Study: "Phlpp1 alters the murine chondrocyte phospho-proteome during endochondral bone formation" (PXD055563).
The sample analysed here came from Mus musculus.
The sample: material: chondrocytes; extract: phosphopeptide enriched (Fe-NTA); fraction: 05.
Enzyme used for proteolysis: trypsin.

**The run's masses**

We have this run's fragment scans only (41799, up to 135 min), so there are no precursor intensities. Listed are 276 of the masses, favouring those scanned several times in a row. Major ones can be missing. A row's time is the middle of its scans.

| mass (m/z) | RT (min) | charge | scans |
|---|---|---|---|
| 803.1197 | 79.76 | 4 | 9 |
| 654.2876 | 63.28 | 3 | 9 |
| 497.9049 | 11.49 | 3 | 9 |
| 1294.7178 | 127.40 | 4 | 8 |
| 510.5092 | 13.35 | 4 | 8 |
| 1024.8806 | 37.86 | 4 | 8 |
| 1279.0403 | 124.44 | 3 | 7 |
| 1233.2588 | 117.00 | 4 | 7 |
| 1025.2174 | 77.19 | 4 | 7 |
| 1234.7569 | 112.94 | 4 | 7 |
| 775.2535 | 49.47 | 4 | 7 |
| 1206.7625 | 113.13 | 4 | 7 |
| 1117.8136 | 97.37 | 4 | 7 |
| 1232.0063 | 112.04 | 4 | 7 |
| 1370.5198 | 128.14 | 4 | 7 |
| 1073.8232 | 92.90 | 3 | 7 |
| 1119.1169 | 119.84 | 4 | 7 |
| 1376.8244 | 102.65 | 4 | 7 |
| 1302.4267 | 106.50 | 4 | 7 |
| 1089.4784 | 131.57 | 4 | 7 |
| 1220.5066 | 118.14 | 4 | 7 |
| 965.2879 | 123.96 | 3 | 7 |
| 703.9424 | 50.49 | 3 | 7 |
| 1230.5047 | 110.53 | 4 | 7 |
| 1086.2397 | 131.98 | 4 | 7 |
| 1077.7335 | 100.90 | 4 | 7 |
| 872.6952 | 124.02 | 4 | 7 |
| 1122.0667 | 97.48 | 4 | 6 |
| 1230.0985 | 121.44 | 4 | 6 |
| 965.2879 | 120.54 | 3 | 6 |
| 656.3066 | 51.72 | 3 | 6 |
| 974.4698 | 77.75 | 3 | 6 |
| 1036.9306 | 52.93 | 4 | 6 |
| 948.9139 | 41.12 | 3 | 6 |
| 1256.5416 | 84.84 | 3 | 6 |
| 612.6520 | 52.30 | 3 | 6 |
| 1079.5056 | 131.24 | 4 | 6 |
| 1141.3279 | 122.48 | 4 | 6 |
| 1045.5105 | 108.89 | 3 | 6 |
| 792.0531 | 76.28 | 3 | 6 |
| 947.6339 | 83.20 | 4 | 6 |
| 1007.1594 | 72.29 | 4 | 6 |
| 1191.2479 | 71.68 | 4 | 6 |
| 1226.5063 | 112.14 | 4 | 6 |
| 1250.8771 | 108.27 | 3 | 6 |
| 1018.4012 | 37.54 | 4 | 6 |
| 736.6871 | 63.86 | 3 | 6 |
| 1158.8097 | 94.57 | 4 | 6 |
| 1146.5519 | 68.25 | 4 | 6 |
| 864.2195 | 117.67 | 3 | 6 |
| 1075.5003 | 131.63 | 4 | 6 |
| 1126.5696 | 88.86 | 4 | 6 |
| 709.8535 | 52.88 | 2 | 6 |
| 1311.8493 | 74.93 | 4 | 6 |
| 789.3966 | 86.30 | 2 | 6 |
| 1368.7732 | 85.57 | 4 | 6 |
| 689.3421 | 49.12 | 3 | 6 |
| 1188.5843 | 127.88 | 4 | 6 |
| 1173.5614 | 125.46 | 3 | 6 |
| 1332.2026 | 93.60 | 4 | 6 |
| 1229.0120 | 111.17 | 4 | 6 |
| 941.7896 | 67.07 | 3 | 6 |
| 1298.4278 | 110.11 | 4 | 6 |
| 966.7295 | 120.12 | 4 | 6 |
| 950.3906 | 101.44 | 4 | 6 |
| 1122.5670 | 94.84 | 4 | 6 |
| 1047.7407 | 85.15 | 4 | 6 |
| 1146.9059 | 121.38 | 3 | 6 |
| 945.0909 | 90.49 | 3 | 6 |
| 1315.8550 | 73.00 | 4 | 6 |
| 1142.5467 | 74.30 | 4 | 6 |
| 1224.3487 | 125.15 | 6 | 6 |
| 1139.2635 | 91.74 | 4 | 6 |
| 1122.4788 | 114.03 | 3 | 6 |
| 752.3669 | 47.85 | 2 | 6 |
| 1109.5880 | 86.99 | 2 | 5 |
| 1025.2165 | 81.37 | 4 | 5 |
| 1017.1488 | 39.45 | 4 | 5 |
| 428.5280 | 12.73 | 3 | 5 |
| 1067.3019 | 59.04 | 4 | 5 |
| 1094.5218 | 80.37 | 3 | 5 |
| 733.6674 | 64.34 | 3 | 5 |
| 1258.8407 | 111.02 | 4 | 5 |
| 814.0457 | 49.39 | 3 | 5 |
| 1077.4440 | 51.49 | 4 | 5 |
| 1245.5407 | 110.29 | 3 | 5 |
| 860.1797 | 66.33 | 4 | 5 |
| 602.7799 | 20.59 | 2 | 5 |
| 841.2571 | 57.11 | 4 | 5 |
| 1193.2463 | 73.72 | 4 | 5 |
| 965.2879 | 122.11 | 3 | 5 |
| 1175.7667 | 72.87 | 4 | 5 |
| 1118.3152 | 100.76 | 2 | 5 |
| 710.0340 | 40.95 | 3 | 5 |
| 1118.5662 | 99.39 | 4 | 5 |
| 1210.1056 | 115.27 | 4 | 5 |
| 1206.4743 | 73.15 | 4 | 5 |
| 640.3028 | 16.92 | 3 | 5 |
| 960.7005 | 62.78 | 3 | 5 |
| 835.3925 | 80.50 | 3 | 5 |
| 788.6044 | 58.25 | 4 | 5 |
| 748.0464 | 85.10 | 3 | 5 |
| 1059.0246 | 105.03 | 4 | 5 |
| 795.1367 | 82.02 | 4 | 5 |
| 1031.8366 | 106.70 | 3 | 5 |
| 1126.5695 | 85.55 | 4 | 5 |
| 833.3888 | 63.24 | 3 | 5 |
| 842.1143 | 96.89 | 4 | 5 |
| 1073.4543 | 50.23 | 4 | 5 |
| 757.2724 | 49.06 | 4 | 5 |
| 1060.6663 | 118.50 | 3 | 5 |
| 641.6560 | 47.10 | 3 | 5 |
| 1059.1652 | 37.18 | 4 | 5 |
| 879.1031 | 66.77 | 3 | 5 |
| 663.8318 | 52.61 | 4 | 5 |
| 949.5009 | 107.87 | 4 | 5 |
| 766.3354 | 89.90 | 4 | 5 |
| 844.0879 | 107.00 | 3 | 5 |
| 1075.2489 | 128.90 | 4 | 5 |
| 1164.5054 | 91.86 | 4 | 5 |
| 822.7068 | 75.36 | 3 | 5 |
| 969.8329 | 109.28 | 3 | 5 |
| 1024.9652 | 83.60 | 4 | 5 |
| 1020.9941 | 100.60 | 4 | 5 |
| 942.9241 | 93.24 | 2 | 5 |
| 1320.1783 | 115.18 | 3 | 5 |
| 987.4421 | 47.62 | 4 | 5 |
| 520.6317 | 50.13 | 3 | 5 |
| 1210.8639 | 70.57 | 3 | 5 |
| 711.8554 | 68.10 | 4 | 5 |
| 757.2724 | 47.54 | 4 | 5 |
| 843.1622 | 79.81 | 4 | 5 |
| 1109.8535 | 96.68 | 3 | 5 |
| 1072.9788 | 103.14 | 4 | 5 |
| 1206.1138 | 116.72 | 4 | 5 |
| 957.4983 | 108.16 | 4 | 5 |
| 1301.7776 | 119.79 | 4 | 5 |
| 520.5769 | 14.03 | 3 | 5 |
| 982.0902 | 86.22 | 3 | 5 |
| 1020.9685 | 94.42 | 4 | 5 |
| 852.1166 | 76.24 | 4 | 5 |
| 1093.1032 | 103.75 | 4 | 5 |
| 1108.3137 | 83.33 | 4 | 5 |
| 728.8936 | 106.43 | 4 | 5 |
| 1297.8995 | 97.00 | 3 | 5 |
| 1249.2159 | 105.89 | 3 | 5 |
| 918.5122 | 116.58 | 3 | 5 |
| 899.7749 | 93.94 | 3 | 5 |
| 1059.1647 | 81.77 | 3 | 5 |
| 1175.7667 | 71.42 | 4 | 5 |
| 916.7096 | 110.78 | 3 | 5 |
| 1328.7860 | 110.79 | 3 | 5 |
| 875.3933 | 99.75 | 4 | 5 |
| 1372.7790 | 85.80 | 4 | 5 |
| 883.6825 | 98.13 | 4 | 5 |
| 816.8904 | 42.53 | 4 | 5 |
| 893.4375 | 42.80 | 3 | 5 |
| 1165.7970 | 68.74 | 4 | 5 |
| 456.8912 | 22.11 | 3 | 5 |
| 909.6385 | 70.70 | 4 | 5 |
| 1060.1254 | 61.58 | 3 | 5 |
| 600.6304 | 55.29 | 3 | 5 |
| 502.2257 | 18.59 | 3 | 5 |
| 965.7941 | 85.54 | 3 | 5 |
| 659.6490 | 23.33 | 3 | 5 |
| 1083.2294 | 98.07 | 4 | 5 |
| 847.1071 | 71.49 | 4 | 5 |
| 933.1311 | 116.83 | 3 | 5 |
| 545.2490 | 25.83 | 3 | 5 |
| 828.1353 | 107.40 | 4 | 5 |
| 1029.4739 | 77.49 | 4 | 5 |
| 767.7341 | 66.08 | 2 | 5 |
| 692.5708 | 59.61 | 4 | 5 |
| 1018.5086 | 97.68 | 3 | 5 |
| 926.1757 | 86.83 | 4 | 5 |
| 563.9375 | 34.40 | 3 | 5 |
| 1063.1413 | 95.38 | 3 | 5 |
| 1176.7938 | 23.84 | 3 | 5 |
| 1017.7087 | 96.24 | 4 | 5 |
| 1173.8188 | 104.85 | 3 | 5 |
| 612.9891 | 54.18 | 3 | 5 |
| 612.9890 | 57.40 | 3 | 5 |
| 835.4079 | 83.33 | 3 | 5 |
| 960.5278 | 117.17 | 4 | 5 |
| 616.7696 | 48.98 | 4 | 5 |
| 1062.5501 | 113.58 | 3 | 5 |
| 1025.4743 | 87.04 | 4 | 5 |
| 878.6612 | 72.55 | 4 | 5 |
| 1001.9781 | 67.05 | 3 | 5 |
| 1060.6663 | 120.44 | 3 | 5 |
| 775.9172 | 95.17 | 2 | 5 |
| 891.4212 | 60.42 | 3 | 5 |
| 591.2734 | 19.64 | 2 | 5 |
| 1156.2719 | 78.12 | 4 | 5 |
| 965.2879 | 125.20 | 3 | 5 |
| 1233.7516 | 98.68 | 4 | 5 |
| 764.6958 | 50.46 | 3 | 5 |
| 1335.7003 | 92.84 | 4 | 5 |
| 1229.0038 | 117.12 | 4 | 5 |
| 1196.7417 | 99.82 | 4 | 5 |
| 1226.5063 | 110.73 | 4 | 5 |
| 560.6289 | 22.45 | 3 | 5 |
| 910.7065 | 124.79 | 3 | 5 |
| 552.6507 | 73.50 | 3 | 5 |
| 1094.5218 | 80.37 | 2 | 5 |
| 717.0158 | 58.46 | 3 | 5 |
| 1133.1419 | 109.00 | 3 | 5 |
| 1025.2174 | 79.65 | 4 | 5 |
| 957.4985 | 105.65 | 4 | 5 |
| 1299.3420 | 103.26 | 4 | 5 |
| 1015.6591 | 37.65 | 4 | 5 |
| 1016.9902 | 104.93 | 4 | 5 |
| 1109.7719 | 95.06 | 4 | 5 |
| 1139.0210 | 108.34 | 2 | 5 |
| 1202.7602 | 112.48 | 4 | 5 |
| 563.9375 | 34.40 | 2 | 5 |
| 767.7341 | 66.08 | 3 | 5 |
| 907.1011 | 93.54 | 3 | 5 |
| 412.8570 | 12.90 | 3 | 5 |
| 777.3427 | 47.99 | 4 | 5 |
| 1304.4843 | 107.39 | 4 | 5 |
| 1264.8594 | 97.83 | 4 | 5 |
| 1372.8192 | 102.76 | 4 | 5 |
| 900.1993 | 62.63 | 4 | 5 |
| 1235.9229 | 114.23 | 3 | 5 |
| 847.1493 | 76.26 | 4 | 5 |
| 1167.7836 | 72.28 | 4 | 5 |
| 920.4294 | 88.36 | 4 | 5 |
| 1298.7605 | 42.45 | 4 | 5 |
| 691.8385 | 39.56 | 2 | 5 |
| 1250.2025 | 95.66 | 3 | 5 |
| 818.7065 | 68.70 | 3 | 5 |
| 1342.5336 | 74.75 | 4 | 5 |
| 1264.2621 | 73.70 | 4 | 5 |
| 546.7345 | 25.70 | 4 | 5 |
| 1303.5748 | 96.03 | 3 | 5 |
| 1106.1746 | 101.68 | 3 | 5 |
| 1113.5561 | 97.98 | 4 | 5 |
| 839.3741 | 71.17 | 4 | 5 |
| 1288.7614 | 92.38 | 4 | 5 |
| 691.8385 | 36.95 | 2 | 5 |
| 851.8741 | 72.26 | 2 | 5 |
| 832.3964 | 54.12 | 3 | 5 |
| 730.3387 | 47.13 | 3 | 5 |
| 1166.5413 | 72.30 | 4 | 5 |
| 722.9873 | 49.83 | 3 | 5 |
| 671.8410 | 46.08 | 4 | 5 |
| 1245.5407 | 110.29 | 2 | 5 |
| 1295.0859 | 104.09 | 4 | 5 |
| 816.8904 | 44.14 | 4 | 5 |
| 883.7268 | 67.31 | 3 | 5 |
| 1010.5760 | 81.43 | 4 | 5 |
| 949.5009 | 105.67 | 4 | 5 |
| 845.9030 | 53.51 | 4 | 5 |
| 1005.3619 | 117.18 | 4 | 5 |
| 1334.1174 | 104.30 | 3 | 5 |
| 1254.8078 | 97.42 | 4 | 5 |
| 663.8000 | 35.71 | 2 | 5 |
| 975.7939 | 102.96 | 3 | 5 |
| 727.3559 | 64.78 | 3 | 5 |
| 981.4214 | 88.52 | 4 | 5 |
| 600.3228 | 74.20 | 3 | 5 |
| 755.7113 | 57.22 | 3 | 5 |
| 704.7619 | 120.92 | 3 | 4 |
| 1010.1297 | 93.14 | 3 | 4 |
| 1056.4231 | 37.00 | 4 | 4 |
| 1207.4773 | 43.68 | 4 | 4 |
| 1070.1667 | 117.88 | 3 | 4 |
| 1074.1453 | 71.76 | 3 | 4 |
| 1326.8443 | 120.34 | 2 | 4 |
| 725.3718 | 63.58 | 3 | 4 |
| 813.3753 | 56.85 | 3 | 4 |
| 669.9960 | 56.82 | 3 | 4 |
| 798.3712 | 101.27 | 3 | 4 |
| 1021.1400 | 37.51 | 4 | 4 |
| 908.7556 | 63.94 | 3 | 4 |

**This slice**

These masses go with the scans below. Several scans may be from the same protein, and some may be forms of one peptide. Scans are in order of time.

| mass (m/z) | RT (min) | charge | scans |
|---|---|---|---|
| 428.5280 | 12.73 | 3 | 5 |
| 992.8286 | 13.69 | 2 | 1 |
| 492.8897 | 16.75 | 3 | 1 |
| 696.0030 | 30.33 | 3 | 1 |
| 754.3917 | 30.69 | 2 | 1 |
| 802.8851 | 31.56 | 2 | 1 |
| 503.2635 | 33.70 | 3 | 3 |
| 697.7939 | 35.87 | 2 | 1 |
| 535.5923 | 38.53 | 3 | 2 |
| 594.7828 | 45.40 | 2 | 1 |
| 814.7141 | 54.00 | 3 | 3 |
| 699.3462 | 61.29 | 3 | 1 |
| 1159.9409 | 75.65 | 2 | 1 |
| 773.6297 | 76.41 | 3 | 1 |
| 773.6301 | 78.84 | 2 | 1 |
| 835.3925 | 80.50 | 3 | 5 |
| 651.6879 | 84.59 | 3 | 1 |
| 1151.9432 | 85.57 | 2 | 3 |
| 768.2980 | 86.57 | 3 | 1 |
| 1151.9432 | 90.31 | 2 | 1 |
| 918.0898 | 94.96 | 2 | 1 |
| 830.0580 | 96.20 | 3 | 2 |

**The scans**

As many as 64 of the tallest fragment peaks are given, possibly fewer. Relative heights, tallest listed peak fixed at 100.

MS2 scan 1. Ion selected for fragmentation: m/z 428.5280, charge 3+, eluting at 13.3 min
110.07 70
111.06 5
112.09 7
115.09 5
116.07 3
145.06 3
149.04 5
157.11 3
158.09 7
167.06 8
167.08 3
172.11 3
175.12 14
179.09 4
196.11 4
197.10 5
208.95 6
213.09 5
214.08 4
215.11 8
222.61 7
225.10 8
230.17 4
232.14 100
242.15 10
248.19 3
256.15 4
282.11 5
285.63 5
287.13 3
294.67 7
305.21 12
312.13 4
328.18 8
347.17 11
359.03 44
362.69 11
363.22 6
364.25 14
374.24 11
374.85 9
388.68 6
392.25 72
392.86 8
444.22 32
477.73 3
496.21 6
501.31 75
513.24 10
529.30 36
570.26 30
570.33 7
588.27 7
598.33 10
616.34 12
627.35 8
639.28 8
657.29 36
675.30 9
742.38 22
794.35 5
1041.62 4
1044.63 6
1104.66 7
Annotation:
y1+ +R	175.12
y2+ +G	232.14
y3+ +D	347.17
y4+ +P	444.22
y4++	222.61
b1+ +[+304.2071]-S	392.25
b2+ +H	529.30
b3+ +S	616.34
y1-H2O+	157.11
y1-NH3+	158.09
y2-NH3+	215.11
y5-H3PO4+	513.24
y6-H3PO4+	570.26
y6-H3PO4++	285.63
y7-H3PO4+	657.29
y8-H3PO4+	794.35
b2-H2O++	256.15
b3-H2O+	598.33
b4-H2O++	328.18
b5-H3PO4+	742.38
b7-H3PO4++	477.73
a1+	364.25
a2+	501.31
int. SG	145.06
int. HS-CO	197.10
int. PD	213.09
int. HS	225.10
imm. H	110.07
imm. R-NH3	112.09
intact tag	305.21
Interpretation: [+304.2071]-SHSGS[+79.9663]PDGR
How sure: almost certain
Runners-up: nothing close
From: RNA-binding motif protein, X-linked 2 (Rbmx2, Q8R0F5)

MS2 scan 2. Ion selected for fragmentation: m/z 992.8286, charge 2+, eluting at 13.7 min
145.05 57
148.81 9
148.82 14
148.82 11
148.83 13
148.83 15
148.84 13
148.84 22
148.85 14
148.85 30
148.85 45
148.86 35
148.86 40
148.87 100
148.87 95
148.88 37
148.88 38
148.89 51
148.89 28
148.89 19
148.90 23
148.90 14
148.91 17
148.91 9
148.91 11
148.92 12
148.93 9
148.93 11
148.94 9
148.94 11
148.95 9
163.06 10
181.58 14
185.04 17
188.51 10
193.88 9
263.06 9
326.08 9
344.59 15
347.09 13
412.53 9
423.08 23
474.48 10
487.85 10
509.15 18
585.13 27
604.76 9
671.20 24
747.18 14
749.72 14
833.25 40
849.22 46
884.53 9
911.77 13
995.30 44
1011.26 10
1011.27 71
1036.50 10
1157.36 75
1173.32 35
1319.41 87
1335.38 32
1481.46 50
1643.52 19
Annotation: nothing assigned
Interpretation: unidentified

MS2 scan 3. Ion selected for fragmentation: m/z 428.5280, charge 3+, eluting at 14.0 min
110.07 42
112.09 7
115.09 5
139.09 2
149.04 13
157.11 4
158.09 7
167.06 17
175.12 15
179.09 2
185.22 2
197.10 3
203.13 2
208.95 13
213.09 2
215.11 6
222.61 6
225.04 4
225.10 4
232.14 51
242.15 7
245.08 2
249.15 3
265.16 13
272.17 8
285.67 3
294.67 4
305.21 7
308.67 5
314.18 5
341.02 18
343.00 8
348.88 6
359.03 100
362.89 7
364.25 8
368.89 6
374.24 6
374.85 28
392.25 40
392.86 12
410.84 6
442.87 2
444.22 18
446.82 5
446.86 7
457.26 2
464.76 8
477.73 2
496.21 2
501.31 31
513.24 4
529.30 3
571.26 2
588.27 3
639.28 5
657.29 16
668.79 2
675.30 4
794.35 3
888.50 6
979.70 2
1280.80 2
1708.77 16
Same precursor as scan 1. Shared peaks include scan 1's b1+, b2+, y1+, y2+, y4+ and y4++.
Annotation:
y1+ +R	175.12
y2+ +G	232.14
y4+ +PD	444.22
y4++	222.61
b1+ +[+304.2071]-S	392.25
b2+ +H	529.30
b2++	265.16
b3++ +S	308.67
y1-H2O+	157.11
y1-NH3+	158.09
y2-NH3+	215.11
y5-H3PO4+	513.24
y7-H3PO4+	657.29
y8-H3PO4+	794.35
b7-H3PO4++	477.73
a1+	364.25
a2+	501.31
int. HS-CO	197.10
int. PD	213.09
int. HS	225.10
imm. H	110.07
imm. R-NH3	112.09
intact tag	305.21
Interpretation: [+304.2071]-SHSGS[+79.9663]PDGR
How sure: about even
Runners-up: [+304.2071]-SHS[+79.9663]GSPDGR - less likely
Same sequence; the site is what is uncertain.
From: RNA-binding motif protein, X-linked 2 (Rbmx2, Q8R0F5)

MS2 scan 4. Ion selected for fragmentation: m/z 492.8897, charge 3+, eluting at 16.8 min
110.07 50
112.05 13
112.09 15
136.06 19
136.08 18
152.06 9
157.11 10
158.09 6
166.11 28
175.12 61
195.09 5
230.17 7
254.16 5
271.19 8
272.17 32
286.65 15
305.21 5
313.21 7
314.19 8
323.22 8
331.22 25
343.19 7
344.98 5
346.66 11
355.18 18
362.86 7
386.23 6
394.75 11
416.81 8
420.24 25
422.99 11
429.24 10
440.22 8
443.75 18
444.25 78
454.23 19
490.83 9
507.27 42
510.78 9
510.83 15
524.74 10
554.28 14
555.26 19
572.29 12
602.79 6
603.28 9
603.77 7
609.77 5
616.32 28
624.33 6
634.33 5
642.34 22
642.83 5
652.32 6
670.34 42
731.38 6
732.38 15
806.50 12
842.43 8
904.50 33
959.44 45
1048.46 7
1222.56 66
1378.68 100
Annotation:
y1+ +R	175.12
y2+ +R	331.22
y2++	166.11
b1+ +[+304.2071]-D	420.24
b2+ +S	507.27
b3+ +Y	670.34
y1-H2O+	157.11
y1-NH3+	158.09
y2-H2O+	313.21
y2-NH3+	314.19
y5-H3PO4+	572.29
y5-H3PO4++	286.65
y6-H3PO4++	355.18
y8-H3PO4+	959.44
b3-H2O+	652.32
b7-H3PO4+	1048.46
b7-H3PO4++	524.74
b8-H3PO4++	602.79
a3+	642.34
imm. H	110.07
imm. R-NH3	112.09
imm. Y	136.08
intact tag	305.21
Interpretation: [+304.2071]-DSYHGS[+79.9663]DRR
How sure: almost certain
Runners-up: nothing close
From: RNA-binding motif protein, X-linked 2 (Rbmx2, Q8R0F5)

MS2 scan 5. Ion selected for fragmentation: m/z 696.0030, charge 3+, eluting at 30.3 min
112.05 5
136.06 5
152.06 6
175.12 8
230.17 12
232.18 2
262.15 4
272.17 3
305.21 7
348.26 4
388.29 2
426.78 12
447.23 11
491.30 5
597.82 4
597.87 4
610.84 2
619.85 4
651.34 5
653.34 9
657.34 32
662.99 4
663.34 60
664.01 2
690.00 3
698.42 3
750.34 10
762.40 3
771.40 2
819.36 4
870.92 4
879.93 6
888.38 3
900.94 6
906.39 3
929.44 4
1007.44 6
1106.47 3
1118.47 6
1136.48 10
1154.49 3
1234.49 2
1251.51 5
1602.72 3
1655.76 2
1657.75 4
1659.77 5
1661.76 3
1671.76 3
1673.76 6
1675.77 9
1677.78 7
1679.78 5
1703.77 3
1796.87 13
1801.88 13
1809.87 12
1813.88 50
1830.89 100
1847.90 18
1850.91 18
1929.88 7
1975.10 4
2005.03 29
Annotation:
y1+ +R	175.12
y2+ +S	262.15
y4+ +AN	447.23
y7+ +SSE	750.34
b2++ +[+304.2071]-K[+304.2071]D	426.78
b3++ +E	491.30
y8-H3PO4+	819.36
y9-H3PO4+	906.39
y10-H3PO4+	1007.44
y11-H3PO4+	1136.48
y12-H3PO4+	1251.51
b6-H3PO4++	619.85
b9-H3PO4++	771.40
parent-H3PO4+++	663.34
parent-H2O+++	690.00
intact tag	305.21
Interpretation: [+304.2071]-K[+304.2071]DETSS[+79.9663]SSEANSR
How sure: highly likely
Runners-up: [+304.2071]-K[+304.2071]DETS[+79.9663]SSSEANSR - less likely
Same sequence; the site is what is uncertain.
From: Histone-lysine N-methyltransferase EZH2 (Ezh2, Q61188)

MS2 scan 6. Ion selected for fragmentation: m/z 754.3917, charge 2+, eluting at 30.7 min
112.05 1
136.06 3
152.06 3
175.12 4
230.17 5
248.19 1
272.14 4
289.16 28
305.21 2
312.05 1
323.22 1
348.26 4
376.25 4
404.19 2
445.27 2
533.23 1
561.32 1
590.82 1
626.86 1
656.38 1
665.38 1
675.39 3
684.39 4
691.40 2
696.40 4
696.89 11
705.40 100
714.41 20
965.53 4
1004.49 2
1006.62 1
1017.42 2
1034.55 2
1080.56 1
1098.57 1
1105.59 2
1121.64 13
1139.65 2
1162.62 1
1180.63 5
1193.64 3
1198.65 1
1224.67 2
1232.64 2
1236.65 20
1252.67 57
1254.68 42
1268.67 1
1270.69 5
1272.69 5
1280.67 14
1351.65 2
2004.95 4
Annotation:
y1+ +R	175.12
y2+ +N	289.16
y3+ +D	404.19
y4+ +E	533.23
y5+ +K[+304.2071]	965.53
b1+ +[+304.2071]-A	376.25
y2-NH3+	272.14
y6-H3PO4+	1034.55
b2-H3PO4+	445.27
b4-H3PO4+	1006.62
b5-H3PO4+	1121.64
b5-H3PO4++	561.32
a1+	348.26
parent-H3PO4++	705.40
intact tag	305.21
Interpretation: [+304.2071]-AS[+79.9663]K[+304.2071]EDNR
How sure: almost certain
Runners-up: nothing close
From: LRP chaperone MESD (Mesd, Q9ERE7)

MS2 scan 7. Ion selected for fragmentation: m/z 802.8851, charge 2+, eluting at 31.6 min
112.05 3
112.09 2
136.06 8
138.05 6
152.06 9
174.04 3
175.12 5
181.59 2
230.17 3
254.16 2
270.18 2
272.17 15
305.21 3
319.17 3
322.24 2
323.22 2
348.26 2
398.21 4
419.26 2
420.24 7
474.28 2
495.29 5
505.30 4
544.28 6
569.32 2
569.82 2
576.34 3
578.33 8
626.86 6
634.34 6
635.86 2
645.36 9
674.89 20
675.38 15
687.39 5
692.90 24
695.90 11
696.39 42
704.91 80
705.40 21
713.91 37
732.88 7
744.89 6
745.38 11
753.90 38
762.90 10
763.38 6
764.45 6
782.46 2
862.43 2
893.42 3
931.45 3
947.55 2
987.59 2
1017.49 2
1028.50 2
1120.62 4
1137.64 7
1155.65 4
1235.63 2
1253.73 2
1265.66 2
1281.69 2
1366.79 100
Annotation:
y1+ +R	175.12
y2+ +P	272.17
y7+	862.43
b1+ +[+304.2071]-D	420.24
b2+ +R	576.34
y2-H2O+	254.16
y4-H3PO4+	398.21
y7-H3PO4+	764.45
y8-H3PO4+	931.45
y9-H3PO4++	544.28
b3-H3PO4+	645.36
b8-H3PO4+	1235.63
parent-H3PO4++	753.90
imm. R-NH3	112.09
intact tag	305.21
Interpretation: [+304.2071]-DRS[+79.9663]PIRGS[+79.9663]PR
How sure: almost certain
Runners-up: nothing close
From: Nuclear receptor coactivator 5 (Ncoa5, Q91W39)

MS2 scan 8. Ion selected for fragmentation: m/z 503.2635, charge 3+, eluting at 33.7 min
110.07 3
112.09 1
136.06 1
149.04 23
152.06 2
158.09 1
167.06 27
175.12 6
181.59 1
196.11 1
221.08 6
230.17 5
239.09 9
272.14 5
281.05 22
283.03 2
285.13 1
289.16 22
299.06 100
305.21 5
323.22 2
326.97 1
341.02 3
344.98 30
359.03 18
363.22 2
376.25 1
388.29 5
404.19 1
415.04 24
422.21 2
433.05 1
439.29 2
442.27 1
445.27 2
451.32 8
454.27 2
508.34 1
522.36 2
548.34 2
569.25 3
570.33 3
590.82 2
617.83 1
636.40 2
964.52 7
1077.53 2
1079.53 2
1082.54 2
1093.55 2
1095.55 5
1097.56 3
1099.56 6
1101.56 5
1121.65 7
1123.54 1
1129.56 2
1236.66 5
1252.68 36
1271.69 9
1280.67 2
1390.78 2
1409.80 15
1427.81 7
The same neutral mass as scan 6, in a different charge state, but 3 min later. Shared peaks include scan 6's b1+, y1+, y2+ and y3+.
Annotation:
y1+ +R	175.12
y2+ +N	289.16
y3+ +D	404.19
b1+ +[+304.2071]-A	376.25
y1-NH3+	158.09
y2-NH3+	272.14
b2-H3PO4+	445.27
b3-H3PO4++	439.29
b5-H3PO4+	1121.65
imm. R-NH3	112.09
intact tag	305.21
Interpretation: [+304.2071]-AS[+79.9663]K[+304.2071]EDNR
How sure: highly likely
Runners-up: nothing close
From: LRP chaperone MESD (Mesd, Q9ERE7)

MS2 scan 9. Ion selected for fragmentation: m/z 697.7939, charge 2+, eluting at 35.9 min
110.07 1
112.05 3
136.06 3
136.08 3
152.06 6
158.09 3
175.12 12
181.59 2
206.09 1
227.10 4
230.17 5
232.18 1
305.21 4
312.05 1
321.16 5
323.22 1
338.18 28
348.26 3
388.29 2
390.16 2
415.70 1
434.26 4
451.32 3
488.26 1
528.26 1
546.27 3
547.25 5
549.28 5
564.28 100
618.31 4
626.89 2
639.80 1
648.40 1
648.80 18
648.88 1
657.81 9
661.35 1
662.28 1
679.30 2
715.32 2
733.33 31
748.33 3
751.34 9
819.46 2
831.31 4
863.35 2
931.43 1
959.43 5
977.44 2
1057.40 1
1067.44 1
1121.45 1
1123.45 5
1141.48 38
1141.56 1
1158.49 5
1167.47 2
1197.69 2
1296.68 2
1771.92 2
Annotation:
y1+ +R	175.12
y2+ +Y	338.18
y4+ +PE	564.28
y5+ +D	679.30
b1+ +[+304.2071]-E	434.26
b2+ +D	549.28
b4+ +S[+79.9663]D	831.31
b6+ +PE	1057.40
y1-NH3+	158.09
y2-NH3+	321.16
y4-H2O+	546.27
y4-NH3+	547.25
y5-NH3+	662.28
y6-H3PO4+	748.33
y7-H3PO4+	863.35
b3-H3PO4+	618.31
b4-H3PO4+	733.33
b6-H3PO4+	959.43
parent-H3PO4++	648.80
int. PE	227.10
int. PEY	390.16
imm. Y	136.08
intact tag	305.21
Interpretation: [+304.2071]-EDS[+79.9663]DPEYR
How sure: almost certain
Runners-up: nothing close
From: WD repeat-containing protein 7 (Wdr7, Q920I9)

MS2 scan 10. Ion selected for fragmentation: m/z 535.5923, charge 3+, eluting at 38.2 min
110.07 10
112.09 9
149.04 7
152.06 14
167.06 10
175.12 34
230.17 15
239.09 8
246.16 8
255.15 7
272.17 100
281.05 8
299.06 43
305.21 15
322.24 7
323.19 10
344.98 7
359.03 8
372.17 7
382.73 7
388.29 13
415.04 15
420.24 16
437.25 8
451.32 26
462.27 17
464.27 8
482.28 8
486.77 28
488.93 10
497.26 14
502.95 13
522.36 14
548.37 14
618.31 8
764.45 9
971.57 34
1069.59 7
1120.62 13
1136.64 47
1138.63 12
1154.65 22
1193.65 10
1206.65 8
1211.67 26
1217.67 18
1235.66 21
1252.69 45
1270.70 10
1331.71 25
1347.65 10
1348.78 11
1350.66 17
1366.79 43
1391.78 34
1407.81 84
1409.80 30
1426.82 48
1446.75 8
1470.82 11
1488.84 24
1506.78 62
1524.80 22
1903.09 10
The same neutral mass as scan 7, at another charge, but 7 min later. Recurring here: scan 7's b1+, y1+ and y2+.
Annotation:
y1+ +R	175.12
y2+ +P	272.17
b1+ +[+304.2071]-D	420.24
b3++ +RS[+79.9663]	372.17
y2-NH3+	255.15
y7-H3PO4+	764.45
y7-H3PO4++	382.73
b3-H3PO4++	323.19
b8-H3PO4++	618.31
imm. R-NH3	112.09
intact tag	305.21
Interpretation: [+304.2071]-DRS[+79.9663]PIRGS[+79.9663]PR
How sure: highly likely
Runners-up: nothing close
From: Nuclear receptor coactivator 5 (Ncoa5, Q91W39)

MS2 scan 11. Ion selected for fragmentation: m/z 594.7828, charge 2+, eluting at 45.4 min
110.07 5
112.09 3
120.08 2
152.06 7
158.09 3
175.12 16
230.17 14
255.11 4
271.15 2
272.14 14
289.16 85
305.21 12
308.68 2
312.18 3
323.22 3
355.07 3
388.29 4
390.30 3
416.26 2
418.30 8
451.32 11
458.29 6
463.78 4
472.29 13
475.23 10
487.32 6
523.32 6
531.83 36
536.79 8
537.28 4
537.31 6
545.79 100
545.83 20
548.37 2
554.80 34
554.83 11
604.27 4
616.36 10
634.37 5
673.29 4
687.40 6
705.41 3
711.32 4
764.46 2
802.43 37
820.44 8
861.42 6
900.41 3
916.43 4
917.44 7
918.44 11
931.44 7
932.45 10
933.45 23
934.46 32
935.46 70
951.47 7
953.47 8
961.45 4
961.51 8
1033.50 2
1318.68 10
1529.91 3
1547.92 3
Annotation:
y1+ +R	175.12
y2+ +N	289.16
y4+ +AD	475.23
y5+ +E	604.27
b1+ +[+304.2071]-L	418.30
b5+	900.41
y1-NH3+	158.09
y2-H2O+	271.15
y2-NH3+	272.14
y6-H3PO4+	673.29
b2-H3PO4+	487.32
b3-H3PO4+	616.36
b4-H3PO4+	687.40
b5-H3PO4+	802.43
a1+	390.30
parent-H3PO4++	545.79
imm. R-NH3	112.09
intact tag	305.21
Interpretation: [+304.2071]-LS[+79.9663]EADNR
How sure: almost certain
Runners-up: nothing close
From: Translocon-associated protein subunit gamma (Ssr3, Q9DCF9)

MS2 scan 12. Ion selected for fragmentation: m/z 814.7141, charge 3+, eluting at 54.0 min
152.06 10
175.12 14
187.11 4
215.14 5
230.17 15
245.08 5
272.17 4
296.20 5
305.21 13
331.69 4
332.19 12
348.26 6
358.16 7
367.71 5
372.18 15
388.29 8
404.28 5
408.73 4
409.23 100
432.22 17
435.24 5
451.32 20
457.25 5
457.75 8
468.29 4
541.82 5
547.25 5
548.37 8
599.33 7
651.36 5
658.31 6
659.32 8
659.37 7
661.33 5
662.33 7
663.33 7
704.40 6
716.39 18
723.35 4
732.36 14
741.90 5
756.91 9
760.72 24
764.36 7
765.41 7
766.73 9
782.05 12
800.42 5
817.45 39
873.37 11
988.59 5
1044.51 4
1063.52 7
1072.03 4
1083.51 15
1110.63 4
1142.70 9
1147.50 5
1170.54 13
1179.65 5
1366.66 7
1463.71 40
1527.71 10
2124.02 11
Annotation:
y1+ +R	175.12
y3+ +QE	432.22
y4+ +D	547.25
y9+	1147.50
y13+	1527.71
y13++	764.36
b3++ +[+304.2071]-SRD	332.19
b4++ +A	367.71
y7-CH4SO+	873.37
y9-CH4SO+	1083.51
y10-CH4SO+	1170.54
y12-CH4SO+	1366.66
y13-CH4SO+	1463.71
y13-CH4SO++	732.36
b5-H3PO4+	817.45
b5-H3PO4++	409.23
b6-H3PO4++	457.75
b8-H3PO4+	1110.63
b9-H3PO4++	599.33
b11-H3PO4++	704.40
parent-H3PO4+++	782.05
int. VS	187.11
int. ED	245.08
intact tag	305.21
Interpretation: [+304.2071]-SRDAT[+79.9663]PPVSPINM[+15.9949]EDQER
How sure: highly likely
Runners-up: nothing close
From: Transcription factor JunB (Junb, P09450)

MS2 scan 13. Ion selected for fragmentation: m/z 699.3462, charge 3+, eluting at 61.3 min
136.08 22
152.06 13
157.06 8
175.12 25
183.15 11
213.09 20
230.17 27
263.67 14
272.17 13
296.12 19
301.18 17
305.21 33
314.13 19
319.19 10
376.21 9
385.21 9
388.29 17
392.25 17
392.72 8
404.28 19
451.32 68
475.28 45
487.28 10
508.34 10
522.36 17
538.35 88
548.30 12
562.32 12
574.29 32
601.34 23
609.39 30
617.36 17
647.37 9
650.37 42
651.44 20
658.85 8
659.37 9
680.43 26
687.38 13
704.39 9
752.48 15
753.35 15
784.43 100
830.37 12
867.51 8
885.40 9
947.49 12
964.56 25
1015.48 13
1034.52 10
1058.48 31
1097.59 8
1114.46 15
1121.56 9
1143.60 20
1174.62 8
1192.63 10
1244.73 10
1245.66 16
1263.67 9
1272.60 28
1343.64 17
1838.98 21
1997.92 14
Annotation:
y1+ +K[+304.2071]	451.32
y2+ +S	538.35
y3+ +L	651.44
y4+ +T	752.48
y5+ +D	867.51
y6+ +P	964.56
b1+ +[+304.2071]-S	392.25
b5+	885.40
b2-H3PO4+	475.28
b4-H2O+	753.35
b7-H2O+	1114.46
int. PDT-H2O	296.12
int. PDT	314.13
intact tag	305.21
Interpretation: [+304.2071]-ST[+79.9663]PTNC[+57.0215]SPDTLSK[+304.2071]
How sure: almost certain
Runners-up: nothing close
From: Little elongation complex subunit 1 (Ice1, E9Q286)

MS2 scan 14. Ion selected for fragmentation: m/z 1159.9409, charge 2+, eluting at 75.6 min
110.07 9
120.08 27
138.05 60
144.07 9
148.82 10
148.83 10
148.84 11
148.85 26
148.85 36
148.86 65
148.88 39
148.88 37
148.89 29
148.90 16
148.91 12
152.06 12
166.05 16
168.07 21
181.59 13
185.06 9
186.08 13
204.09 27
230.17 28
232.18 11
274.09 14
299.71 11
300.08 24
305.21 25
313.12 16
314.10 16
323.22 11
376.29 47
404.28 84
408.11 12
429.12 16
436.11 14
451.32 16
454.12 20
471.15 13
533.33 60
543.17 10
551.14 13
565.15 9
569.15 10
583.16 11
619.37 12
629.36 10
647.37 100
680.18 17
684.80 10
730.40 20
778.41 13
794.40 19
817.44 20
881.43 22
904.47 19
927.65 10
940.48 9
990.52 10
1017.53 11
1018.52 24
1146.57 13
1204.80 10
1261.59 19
Annotation:
y1+ +M[+15.9949]	166.05
y2+ +F	313.12
b1+ +[+304.2071]-V	404.28
b2+ +E	533.33
b3+ +N	647.37
b4+ +M	778.41
b3-H2O+	629.36
a1+	376.29
a3+	619.37
imm. F	120.08
intact tag	305.21
Interpretation: [+304.2071]-VENMSSNQDGNDS[+79.9663]DEFM[+15.9949]
How sure: less likely
Runners-up: [+304.2071]-VENMSS[+79.9663]NQDGNDSDEFM[+15.9949] - less likely; [+304.2071]-VENMS[+79.9663]SNQDGNDSDEFM[+15.9949] - less likely
Same sequence; the site is what is uncertain.
From: Coiled-coil domain-containing protein 25 (Ccdc25, Q78PG9)

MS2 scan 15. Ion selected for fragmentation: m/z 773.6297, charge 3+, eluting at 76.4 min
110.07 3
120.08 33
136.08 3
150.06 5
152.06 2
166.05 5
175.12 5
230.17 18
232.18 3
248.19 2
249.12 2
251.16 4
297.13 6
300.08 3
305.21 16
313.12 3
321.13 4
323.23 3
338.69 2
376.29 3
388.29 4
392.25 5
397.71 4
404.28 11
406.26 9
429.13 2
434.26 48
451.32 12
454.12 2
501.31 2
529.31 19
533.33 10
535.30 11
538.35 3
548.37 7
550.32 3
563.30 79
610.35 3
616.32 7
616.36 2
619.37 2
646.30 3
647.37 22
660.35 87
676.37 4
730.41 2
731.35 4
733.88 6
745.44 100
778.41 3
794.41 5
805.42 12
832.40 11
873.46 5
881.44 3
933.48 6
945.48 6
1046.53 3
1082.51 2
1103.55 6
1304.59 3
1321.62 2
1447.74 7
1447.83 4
Annotation:
y1+ +M	150.06
y2+ +F	297.13
b1+ +[+304.2071]-V	404.28
b2+ +E	533.33
b3+ +N	647.37
b4+ +M[+15.9949]	794.41
b5+ +S	881.44
b7+ +SN	1082.51
b4-CH4SO+	730.41
a1+	376.29
a3+	619.37
imm. F	120.08
intact tag	305.21
Interpretation: [+304.2071]-VENM[+15.9949]SSNQDGNDS[+79.9663]DEFM
How sure: highly likely
Runners-up: nothing close
From: Coiled-coil domain-containing protein 25 (Ccdc25, Q78PG9)

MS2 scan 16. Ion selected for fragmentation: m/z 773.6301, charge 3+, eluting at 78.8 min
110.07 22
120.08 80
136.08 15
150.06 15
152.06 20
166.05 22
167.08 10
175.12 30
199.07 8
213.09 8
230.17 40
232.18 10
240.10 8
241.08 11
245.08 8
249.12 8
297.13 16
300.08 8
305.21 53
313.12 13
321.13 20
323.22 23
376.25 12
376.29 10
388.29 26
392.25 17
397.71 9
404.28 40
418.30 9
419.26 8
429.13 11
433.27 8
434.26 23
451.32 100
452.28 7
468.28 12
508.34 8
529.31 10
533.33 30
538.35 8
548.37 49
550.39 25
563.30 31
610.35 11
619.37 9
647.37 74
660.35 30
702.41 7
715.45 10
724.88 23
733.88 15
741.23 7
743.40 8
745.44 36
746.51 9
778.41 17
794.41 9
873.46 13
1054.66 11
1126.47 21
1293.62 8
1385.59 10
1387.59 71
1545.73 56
Annotation:
y1+ +M	150.06
y2+ +F	297.13
b1+ +[+304.2071]-V	404.28
b2+ +E	533.33
b3+ +N	647.37
b4+ +M[+15.9949]	794.41
a1+	376.29
a3+	619.37
imm. F	120.08
intact tag	305.21
Interpretation: [+304.2071]-VENM[+15.9949]S[+79.9663]SNQDGNDSDEFM
How sure: about even
Runners-up: [+304.2071]-VENM[+15.9949]SS[+79.9663]NQDGNDSDEFM - less likely; [+304.2071]-VENM[+15.9949]SSNQDGNDS[+79.9663]DEFM - less likely; [+304.2071]-VENMSS[+79.9663]NQDGNDSDEFM[+15.9949] - less likely
Same sequence; the site is what is uncertain.
From: Coiled-coil domain-containing protein 25 (Ccdc25, Q78PG9)

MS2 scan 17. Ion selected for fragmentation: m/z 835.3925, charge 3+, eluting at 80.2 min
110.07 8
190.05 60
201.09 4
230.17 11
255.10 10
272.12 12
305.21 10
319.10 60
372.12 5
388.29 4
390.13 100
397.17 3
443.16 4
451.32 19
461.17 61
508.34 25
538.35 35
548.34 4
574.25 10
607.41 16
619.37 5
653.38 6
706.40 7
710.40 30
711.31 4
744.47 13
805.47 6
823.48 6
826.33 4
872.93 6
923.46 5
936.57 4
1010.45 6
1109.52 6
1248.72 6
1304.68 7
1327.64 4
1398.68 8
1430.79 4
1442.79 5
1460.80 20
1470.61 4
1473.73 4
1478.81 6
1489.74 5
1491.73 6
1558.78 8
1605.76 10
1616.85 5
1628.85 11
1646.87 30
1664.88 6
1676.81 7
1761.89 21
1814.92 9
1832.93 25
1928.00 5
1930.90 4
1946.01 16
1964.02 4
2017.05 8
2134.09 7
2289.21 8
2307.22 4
Annotation:
y1+ +K[+304.2071]	451.32
y2+ +S	538.35
y3+ +D	653.38
y4+ +G	710.40
y5+ +L	823.48
y6+ +L	936.57
y11+	1558.78
y15+	1930.90
b1+ +[+42.0106]-M[+15.9949]	190.05
b2+ +E	319.10
b3+ +A	390.13
b4+ +A	461.17
b5+ +L	574.25
y5-H2O+	805.47
y9-H3PO4+	1248.72
y11-H3PO4+	1460.80
y13-H3PO4+	1646.87
y14-H3PO4+	1761.89
y15-H3PO4+	1832.93
y16-H3PO4+	1946.01
y17-H3PO4+	2017.05
b2-CH4SO+	255.10
b3-H2O+	372.12
b4-CH4SO+	397.17
b4-H2O+	443.16
b14-H3PO4+	1470.61
int. EA	201.09
int. EAA	272.12
intact tag	305.21
Interpretation: [+42.0106]-M[+15.9949]EAALADGEPDRSS[+79.9663]LLGDSK[+304.2071]
How sure: about even
Runners-up: [+42.0106]-M[+15.9949]EAALADGEPDRS[+79.9663]SLLGDSK[+304.2071] - about even
Same sequence; the site is what is uncertain.
From: Oxysterol-binding protein-related protein 8 (Osbpl8, B9EJ86)

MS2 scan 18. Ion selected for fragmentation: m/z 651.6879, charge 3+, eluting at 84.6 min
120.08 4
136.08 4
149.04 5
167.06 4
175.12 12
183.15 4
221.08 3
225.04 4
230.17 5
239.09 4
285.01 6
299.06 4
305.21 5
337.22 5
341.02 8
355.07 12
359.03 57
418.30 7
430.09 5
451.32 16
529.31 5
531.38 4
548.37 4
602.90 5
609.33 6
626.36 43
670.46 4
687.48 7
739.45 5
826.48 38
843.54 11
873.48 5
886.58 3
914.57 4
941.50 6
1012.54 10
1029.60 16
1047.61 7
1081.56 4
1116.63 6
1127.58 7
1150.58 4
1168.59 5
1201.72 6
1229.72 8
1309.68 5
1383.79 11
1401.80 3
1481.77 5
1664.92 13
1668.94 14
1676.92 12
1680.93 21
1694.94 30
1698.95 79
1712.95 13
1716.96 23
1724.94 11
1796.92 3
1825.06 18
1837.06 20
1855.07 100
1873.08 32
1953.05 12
Annotation:
y1+ +R	175.12
y5+	529.31
y6+ +P	626.36
y7+ +L	739.45
y8+ +S	826.48
b1+ +[+304.2071]-L	418.30
b2+ +L	531.38
b3+ +R	687.48
b7+	1127.58
b11+	1481.77
y6-NH3+	609.33
y11-H3PO4+	1081.56
y12-H3PO4+	1168.59
b3-NH3+	670.46
b5-H3PO4+	843.54
b6-H3PO4+	914.57
b7-H3PO4+	1029.60
b8-H3PO4+	1116.63
b9-H3PO4+	1229.72
b9-H2O+	1309.68
b11-H3PO4+	1383.79
parent+	1953.05
intact tag	305.21
Interpretation: [+304.2071]-LLRSS[+79.9663]ADSLPGPISR
How sure: more likely than not
Runners-up: [+304.2071]-LLRS[+79.9663]SADSLPGPISR - less likely
Same sequence; the site is what is uncertain.
From: Nuclear receptor coactivator 5 (Ncoa5, Q91W39)

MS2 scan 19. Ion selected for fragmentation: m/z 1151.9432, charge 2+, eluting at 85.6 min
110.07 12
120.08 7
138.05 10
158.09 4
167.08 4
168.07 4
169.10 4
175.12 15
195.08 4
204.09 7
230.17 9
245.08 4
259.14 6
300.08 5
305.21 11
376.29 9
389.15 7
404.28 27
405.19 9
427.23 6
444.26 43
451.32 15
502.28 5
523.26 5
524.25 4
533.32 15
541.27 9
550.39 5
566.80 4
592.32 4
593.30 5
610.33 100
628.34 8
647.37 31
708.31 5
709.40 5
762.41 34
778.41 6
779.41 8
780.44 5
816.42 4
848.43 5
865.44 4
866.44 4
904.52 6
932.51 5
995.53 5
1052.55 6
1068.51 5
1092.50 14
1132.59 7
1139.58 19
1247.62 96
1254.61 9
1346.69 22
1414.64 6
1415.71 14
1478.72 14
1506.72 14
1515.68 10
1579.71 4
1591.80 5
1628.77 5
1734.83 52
Compared with scan 15, this peptide measures about 16.00 Da lighter. The peaks in common include scan 15's b1+, b2+ and b3+. Shifted by that mass: scan 15's b4+ to 778.41, b5+ to 865.44.
Annotation:
b1+ +[+304.2071]-V	404.28
b2+ +E	533.32
b3+ +N	647.37
b4+ +M	778.41
b5+ +S	865.44
a1+	376.29
imm. F	120.08
intact tag	305.21
b5+ iso1	866.44
Interpretation: [+304.2071]-VENMSSNQDGNDS[+79.9663]DEFM
How sure: more likely than not
Runners-up: [+304.2071]-VENMSS[+79.9663]NQDGNDSDEFM - less likely
Same sequence; the site is what is uncertain.
From: Coiled-coil domain-containing protein 25 (Ccdc25, Q78PG9)

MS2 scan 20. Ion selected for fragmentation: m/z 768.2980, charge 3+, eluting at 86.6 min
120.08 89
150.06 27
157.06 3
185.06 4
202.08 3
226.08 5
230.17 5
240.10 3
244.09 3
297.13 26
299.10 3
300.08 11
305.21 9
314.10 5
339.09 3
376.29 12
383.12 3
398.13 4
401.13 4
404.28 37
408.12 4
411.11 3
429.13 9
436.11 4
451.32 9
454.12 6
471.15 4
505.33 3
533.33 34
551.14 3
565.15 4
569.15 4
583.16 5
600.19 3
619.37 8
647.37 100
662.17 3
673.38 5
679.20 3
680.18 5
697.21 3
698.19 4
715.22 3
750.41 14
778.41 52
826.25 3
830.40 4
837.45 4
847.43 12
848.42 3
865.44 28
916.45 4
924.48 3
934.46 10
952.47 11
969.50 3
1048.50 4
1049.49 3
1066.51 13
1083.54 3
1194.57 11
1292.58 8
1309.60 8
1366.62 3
Compared with scan 15, this peptide measures about 16.00 Da lighter. Shared peaks include scan 15's b1+, b2+, b3+, y1+ and y2+. Shifted by that mass: that scan's b4+ to 778.41, b5+ to 865.44, b7+ to 1066.51.
Annotation:
y1+ +M	150.06
y2+ +F	297.13
b1+ +[+304.2071]-V	404.28
b2+ +E	533.33
b3+ +N	647.37
b4+ +M	778.41
b5+ +S	865.44
b6+ +S	952.47
b7+ +N	1066.51
b8+ +Q	1194.57
b9+ +D	1309.60
b10+ +G	1366.62
b5-H2O+	847.43
b5-NH3+	848.42
b6-H2O+	934.46
b7-H2O+	1048.50
b7-NH3+	1049.49
b9-NH3+	1292.58
a1+	376.29
a2+	505.33
a3+	619.37
a4+	750.41
a5+	837.45
a6+	924.48
int. SN	202.08
int. EN-H2O	226.08
int. EN	244.09
imm. F	120.08
intact tag	305.21
Interpretation: [+304.2071]-VENMSSNQDGNDS[+79.9663]DEFM
How sure: almost certain
Runners-up: nothing close
From: Coiled-coil domain-containing protein 25 (Ccdc25, Q78PG9)

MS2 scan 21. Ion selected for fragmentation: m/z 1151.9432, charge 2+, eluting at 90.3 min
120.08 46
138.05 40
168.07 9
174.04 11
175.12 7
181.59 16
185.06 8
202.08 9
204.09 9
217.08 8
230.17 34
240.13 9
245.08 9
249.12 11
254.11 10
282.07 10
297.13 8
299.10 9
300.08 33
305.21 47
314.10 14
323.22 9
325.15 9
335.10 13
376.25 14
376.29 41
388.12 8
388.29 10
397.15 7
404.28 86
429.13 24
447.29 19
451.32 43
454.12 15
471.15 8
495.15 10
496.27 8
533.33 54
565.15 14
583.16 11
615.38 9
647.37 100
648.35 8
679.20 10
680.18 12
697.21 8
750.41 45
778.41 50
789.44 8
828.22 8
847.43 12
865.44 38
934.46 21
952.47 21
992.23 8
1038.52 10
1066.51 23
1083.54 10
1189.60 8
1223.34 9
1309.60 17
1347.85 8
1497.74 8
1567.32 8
Same neutral mass as scan 20, at another charge, but 4 min later. The peaks in common include scan 20's b2+, b3+, b4+, b5+, b6+, b7+, b9+ and y2+.
Annotation:
y2+ +FM	297.13
b1+ +[+304.2071]-V	404.28
b2+ +E	533.33
b3+ +N	647.37
b4+ +M	778.41
b5+ +S	865.44
b6+ +S	952.47
b7+ +N	1066.51
b9+ +QD	1309.60
b5-H2O+	847.43
b6-H2O+	934.46
a1+	376.29
a4+	750.41
a7+	1038.52
int. SN	202.08
int. DE-CO	217.08
int. DE	245.08
imm. F	120.08
intact tag	305.21
Interpretation: [+304.2071]-VENMSSNQDGNDS[+79.9663]DEFM
How sure: almost certain
Runners-up: nothing close
From: Coiled-coil domain-containing protein 25 (Ccdc25, Q78PG9)

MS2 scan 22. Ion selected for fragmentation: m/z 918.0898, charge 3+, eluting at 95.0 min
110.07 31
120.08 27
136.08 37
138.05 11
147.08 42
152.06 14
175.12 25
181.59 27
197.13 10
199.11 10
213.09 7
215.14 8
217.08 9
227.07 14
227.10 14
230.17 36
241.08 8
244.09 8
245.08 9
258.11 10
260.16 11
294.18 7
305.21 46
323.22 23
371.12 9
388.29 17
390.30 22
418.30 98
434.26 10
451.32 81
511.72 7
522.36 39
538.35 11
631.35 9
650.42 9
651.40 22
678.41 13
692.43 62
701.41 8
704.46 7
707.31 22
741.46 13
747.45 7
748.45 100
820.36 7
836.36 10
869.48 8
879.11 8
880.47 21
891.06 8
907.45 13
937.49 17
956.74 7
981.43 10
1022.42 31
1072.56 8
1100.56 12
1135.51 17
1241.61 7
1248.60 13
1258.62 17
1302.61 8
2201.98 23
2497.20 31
Annotation:
y1+ +K[+304.2071]	451.32
y2+ +A	522.36
y3+ +E	651.40
y4+ +P	748.45
b1+ +[+304.2071]-L	418.30
b3+ +PY	678.41
b5+ +SD	880.47
b6+ +G	937.49
b7+ +Y	1100.56
b9+ +SD	1302.61
a1+	390.30
a3+	650.42
a7+	1072.56
imm. F	120.08
imm. Y	136.08
intact tag	305.21
Interpretation: [+304.2071]-LPYSDGYSDASDDS[+79.9663]FPEAK[+304.2071]
How sure: about even
Runners-up: [+304.2071]-LPYSDGYSDAS[+79.9663]DDSFPEAK[+304.2071] - about even
Same sequence; the site is what is uncertain.
From: CTP synthase 2 (Ctps2, P70303)

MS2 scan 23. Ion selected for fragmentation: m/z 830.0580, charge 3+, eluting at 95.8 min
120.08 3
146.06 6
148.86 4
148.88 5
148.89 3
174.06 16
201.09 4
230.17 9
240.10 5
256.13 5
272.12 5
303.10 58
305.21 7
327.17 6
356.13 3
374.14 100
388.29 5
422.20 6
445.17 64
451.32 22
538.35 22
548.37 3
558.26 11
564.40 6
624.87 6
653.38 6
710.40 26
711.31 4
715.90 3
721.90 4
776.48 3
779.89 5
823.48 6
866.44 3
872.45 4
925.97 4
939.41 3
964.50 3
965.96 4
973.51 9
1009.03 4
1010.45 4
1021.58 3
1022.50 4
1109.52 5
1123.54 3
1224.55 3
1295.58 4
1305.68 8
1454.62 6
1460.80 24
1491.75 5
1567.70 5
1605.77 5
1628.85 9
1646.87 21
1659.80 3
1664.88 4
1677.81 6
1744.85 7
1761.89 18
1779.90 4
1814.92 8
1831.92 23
Annotation:
y1+ +K[+304.2071]	451.32
y2+ +S	538.35
y3+ +D	653.38
y4+ +G	710.40
y5+ +L	823.48
y11++	779.89
y13+ +GE	1744.85
y15++ +AD	965.96
y16++ +L	1022.50
b1+ +[+42.0106]-M	174.06
b2+ +E	303.10
b3+ +A	374.14
b4+ +A	445.17
b5+ +L	558.26
y9-H3PO4++	624.87
y11-H3PO4+	1460.80
y13-H3PO4+	1646.87
y14-H3PO4+	1761.89
y16-H3PO4++	973.51
y17-H3PO4++	1009.03
b3-H2O+	356.13
b14-H3PO4+	1454.62
b15-H3PO4+	1567.70
a1+	146.06
int. EA	201.09
int. EAA	272.12
intact tag	305.21
Interpretation: [+42.0106]-MEAALADGEPDRS[+79.9663]SLLGDSK[+304.2071]
How sure: about even
Runners-up: [+42.0106]-MEAALADGEPDRSS[+79.9663]LLGDSK[+304.2071] - less likely
Same sequence; the site is what is uncertain.
From: Oxysterol-binding protein-related protein 8 (Osbpl8, B9EJ86)

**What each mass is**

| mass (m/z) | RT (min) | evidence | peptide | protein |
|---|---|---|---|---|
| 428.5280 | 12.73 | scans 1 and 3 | [+304.2071]-SHSGS[+79.9663]PDGR | Rbmx2 |
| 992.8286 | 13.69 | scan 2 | unknown | - |
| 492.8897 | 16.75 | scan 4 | [+304.2071]-DSYHGS[+79.9663]DRR | Rbmx2 |
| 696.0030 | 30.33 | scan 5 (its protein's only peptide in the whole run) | [+304.2071]-K[+304.2071]DETSS[+79.9663]SSEANSR (site uncertain) | Ezh2 (rests on one peptide) |
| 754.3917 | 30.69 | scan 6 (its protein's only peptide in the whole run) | [+304.2071]-AS[+79.9663]K[+304.2071]EDNR | Mesd (rests on one peptide) |
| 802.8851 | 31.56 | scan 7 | [+304.2071]-DRS[+79.9663]PIRGS[+79.9663]PR | Ncoa5 |
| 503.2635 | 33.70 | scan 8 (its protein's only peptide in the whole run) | [+304.2071]-AS[+79.9663]K[+304.2071]EDNR | Mesd (rests on one peptide) |
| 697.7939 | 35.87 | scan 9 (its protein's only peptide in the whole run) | [+304.2071]-EDS[+79.9663]DPEYR | Wdr7 (rests on one peptide) |
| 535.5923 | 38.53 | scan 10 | [+304.2071]-DRS[+79.9663]PIRGS[+79.9663]PR | Ncoa5 |
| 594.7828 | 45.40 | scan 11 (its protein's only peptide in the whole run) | [+304.2071]-LS[+79.9663]EADNR | Ssr3 (rests on one peptide) |
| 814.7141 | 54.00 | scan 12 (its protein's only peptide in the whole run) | [+304.2071]-SRDAT[+79.9663]PPVSPINM[+15.9949]EDQER | Junb (rests on one peptide) |
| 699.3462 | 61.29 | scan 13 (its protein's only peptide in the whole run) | [+304.2071]-ST[+79.9663]PTNC[+57.0215]SPDTLSK[+304.2071] | Ice1 (rests on one peptide) |
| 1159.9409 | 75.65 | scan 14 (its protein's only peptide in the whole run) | [+304.2071]-VENMSSNQDGNDS[+79.9663]DEFM[+15.9949] (site uncertain) | Ccdc25 (rests on one peptide) |
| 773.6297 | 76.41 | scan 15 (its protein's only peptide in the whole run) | [+304.2071]-VENM[+15.9949]SSNQDGNDS[+79.9663]DEFM | Ccdc25 (rests on one peptide) |
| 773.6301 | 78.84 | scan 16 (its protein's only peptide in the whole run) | [+304.2071]-VENM[+15.9949]S[+79.9663]SNQDGNDSDEFM (site uncertain) | Ccdc25 (rests on one peptide) |
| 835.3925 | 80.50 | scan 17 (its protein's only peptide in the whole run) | [+42.0106]-M[+15.9949]EAALADGEPDRSS[+79.9663]LLGDSK[+304.2071] (site uncertain) | Osbpl8 (rests on one peptide) |
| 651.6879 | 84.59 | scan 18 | [+304.2071]-LLRSS[+79.9663]ADSLPGPISR (site uncertain) | Ncoa5 |
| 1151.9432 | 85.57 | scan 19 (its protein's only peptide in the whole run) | [+304.2071]-VENMSSNQDGNDS[+79.9663]DEFM (site uncertain) | Ccdc25 (rests on one peptide) |
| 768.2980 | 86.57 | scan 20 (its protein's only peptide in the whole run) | [+304.2071]-VENMSSNQDGNDS[+79.9663]DEFM | Ccdc25 (rests on one peptide) |
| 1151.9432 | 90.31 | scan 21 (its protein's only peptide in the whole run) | [+304.2071]-VENMSSNQDGNDS[+79.9663]DEFM | Ccdc25 (rests on one peptide) |
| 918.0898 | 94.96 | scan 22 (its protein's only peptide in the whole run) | [+304.2071]-LPYSDGYSDASDDS[+79.9663]FPEAK[+304.2071] (site uncertain) | Ctps2 (rests on one peptide) |
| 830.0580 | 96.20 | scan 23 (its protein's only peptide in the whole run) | [+42.0106]-MEAALADGEPDRS[+79.9663]SLLGDSK[+304.2071] (site uncertain) | Osbpl8 (rests on one peptide) |

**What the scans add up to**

- Scans 1, 3 and 4: 2 peptides of RNA-binding motif protein, X-linked 2 (Rbmx2, Q8R0F5). These scans cover residues 223-231 and 316-324 of its 326 residues.
- Scans 7, 10 and 18: 2 peptides of Nuclear receptor coactivator 5 (Ncoa5, Q91W39). These scans cover residues 27-36 and 374-388 of its 579 residues.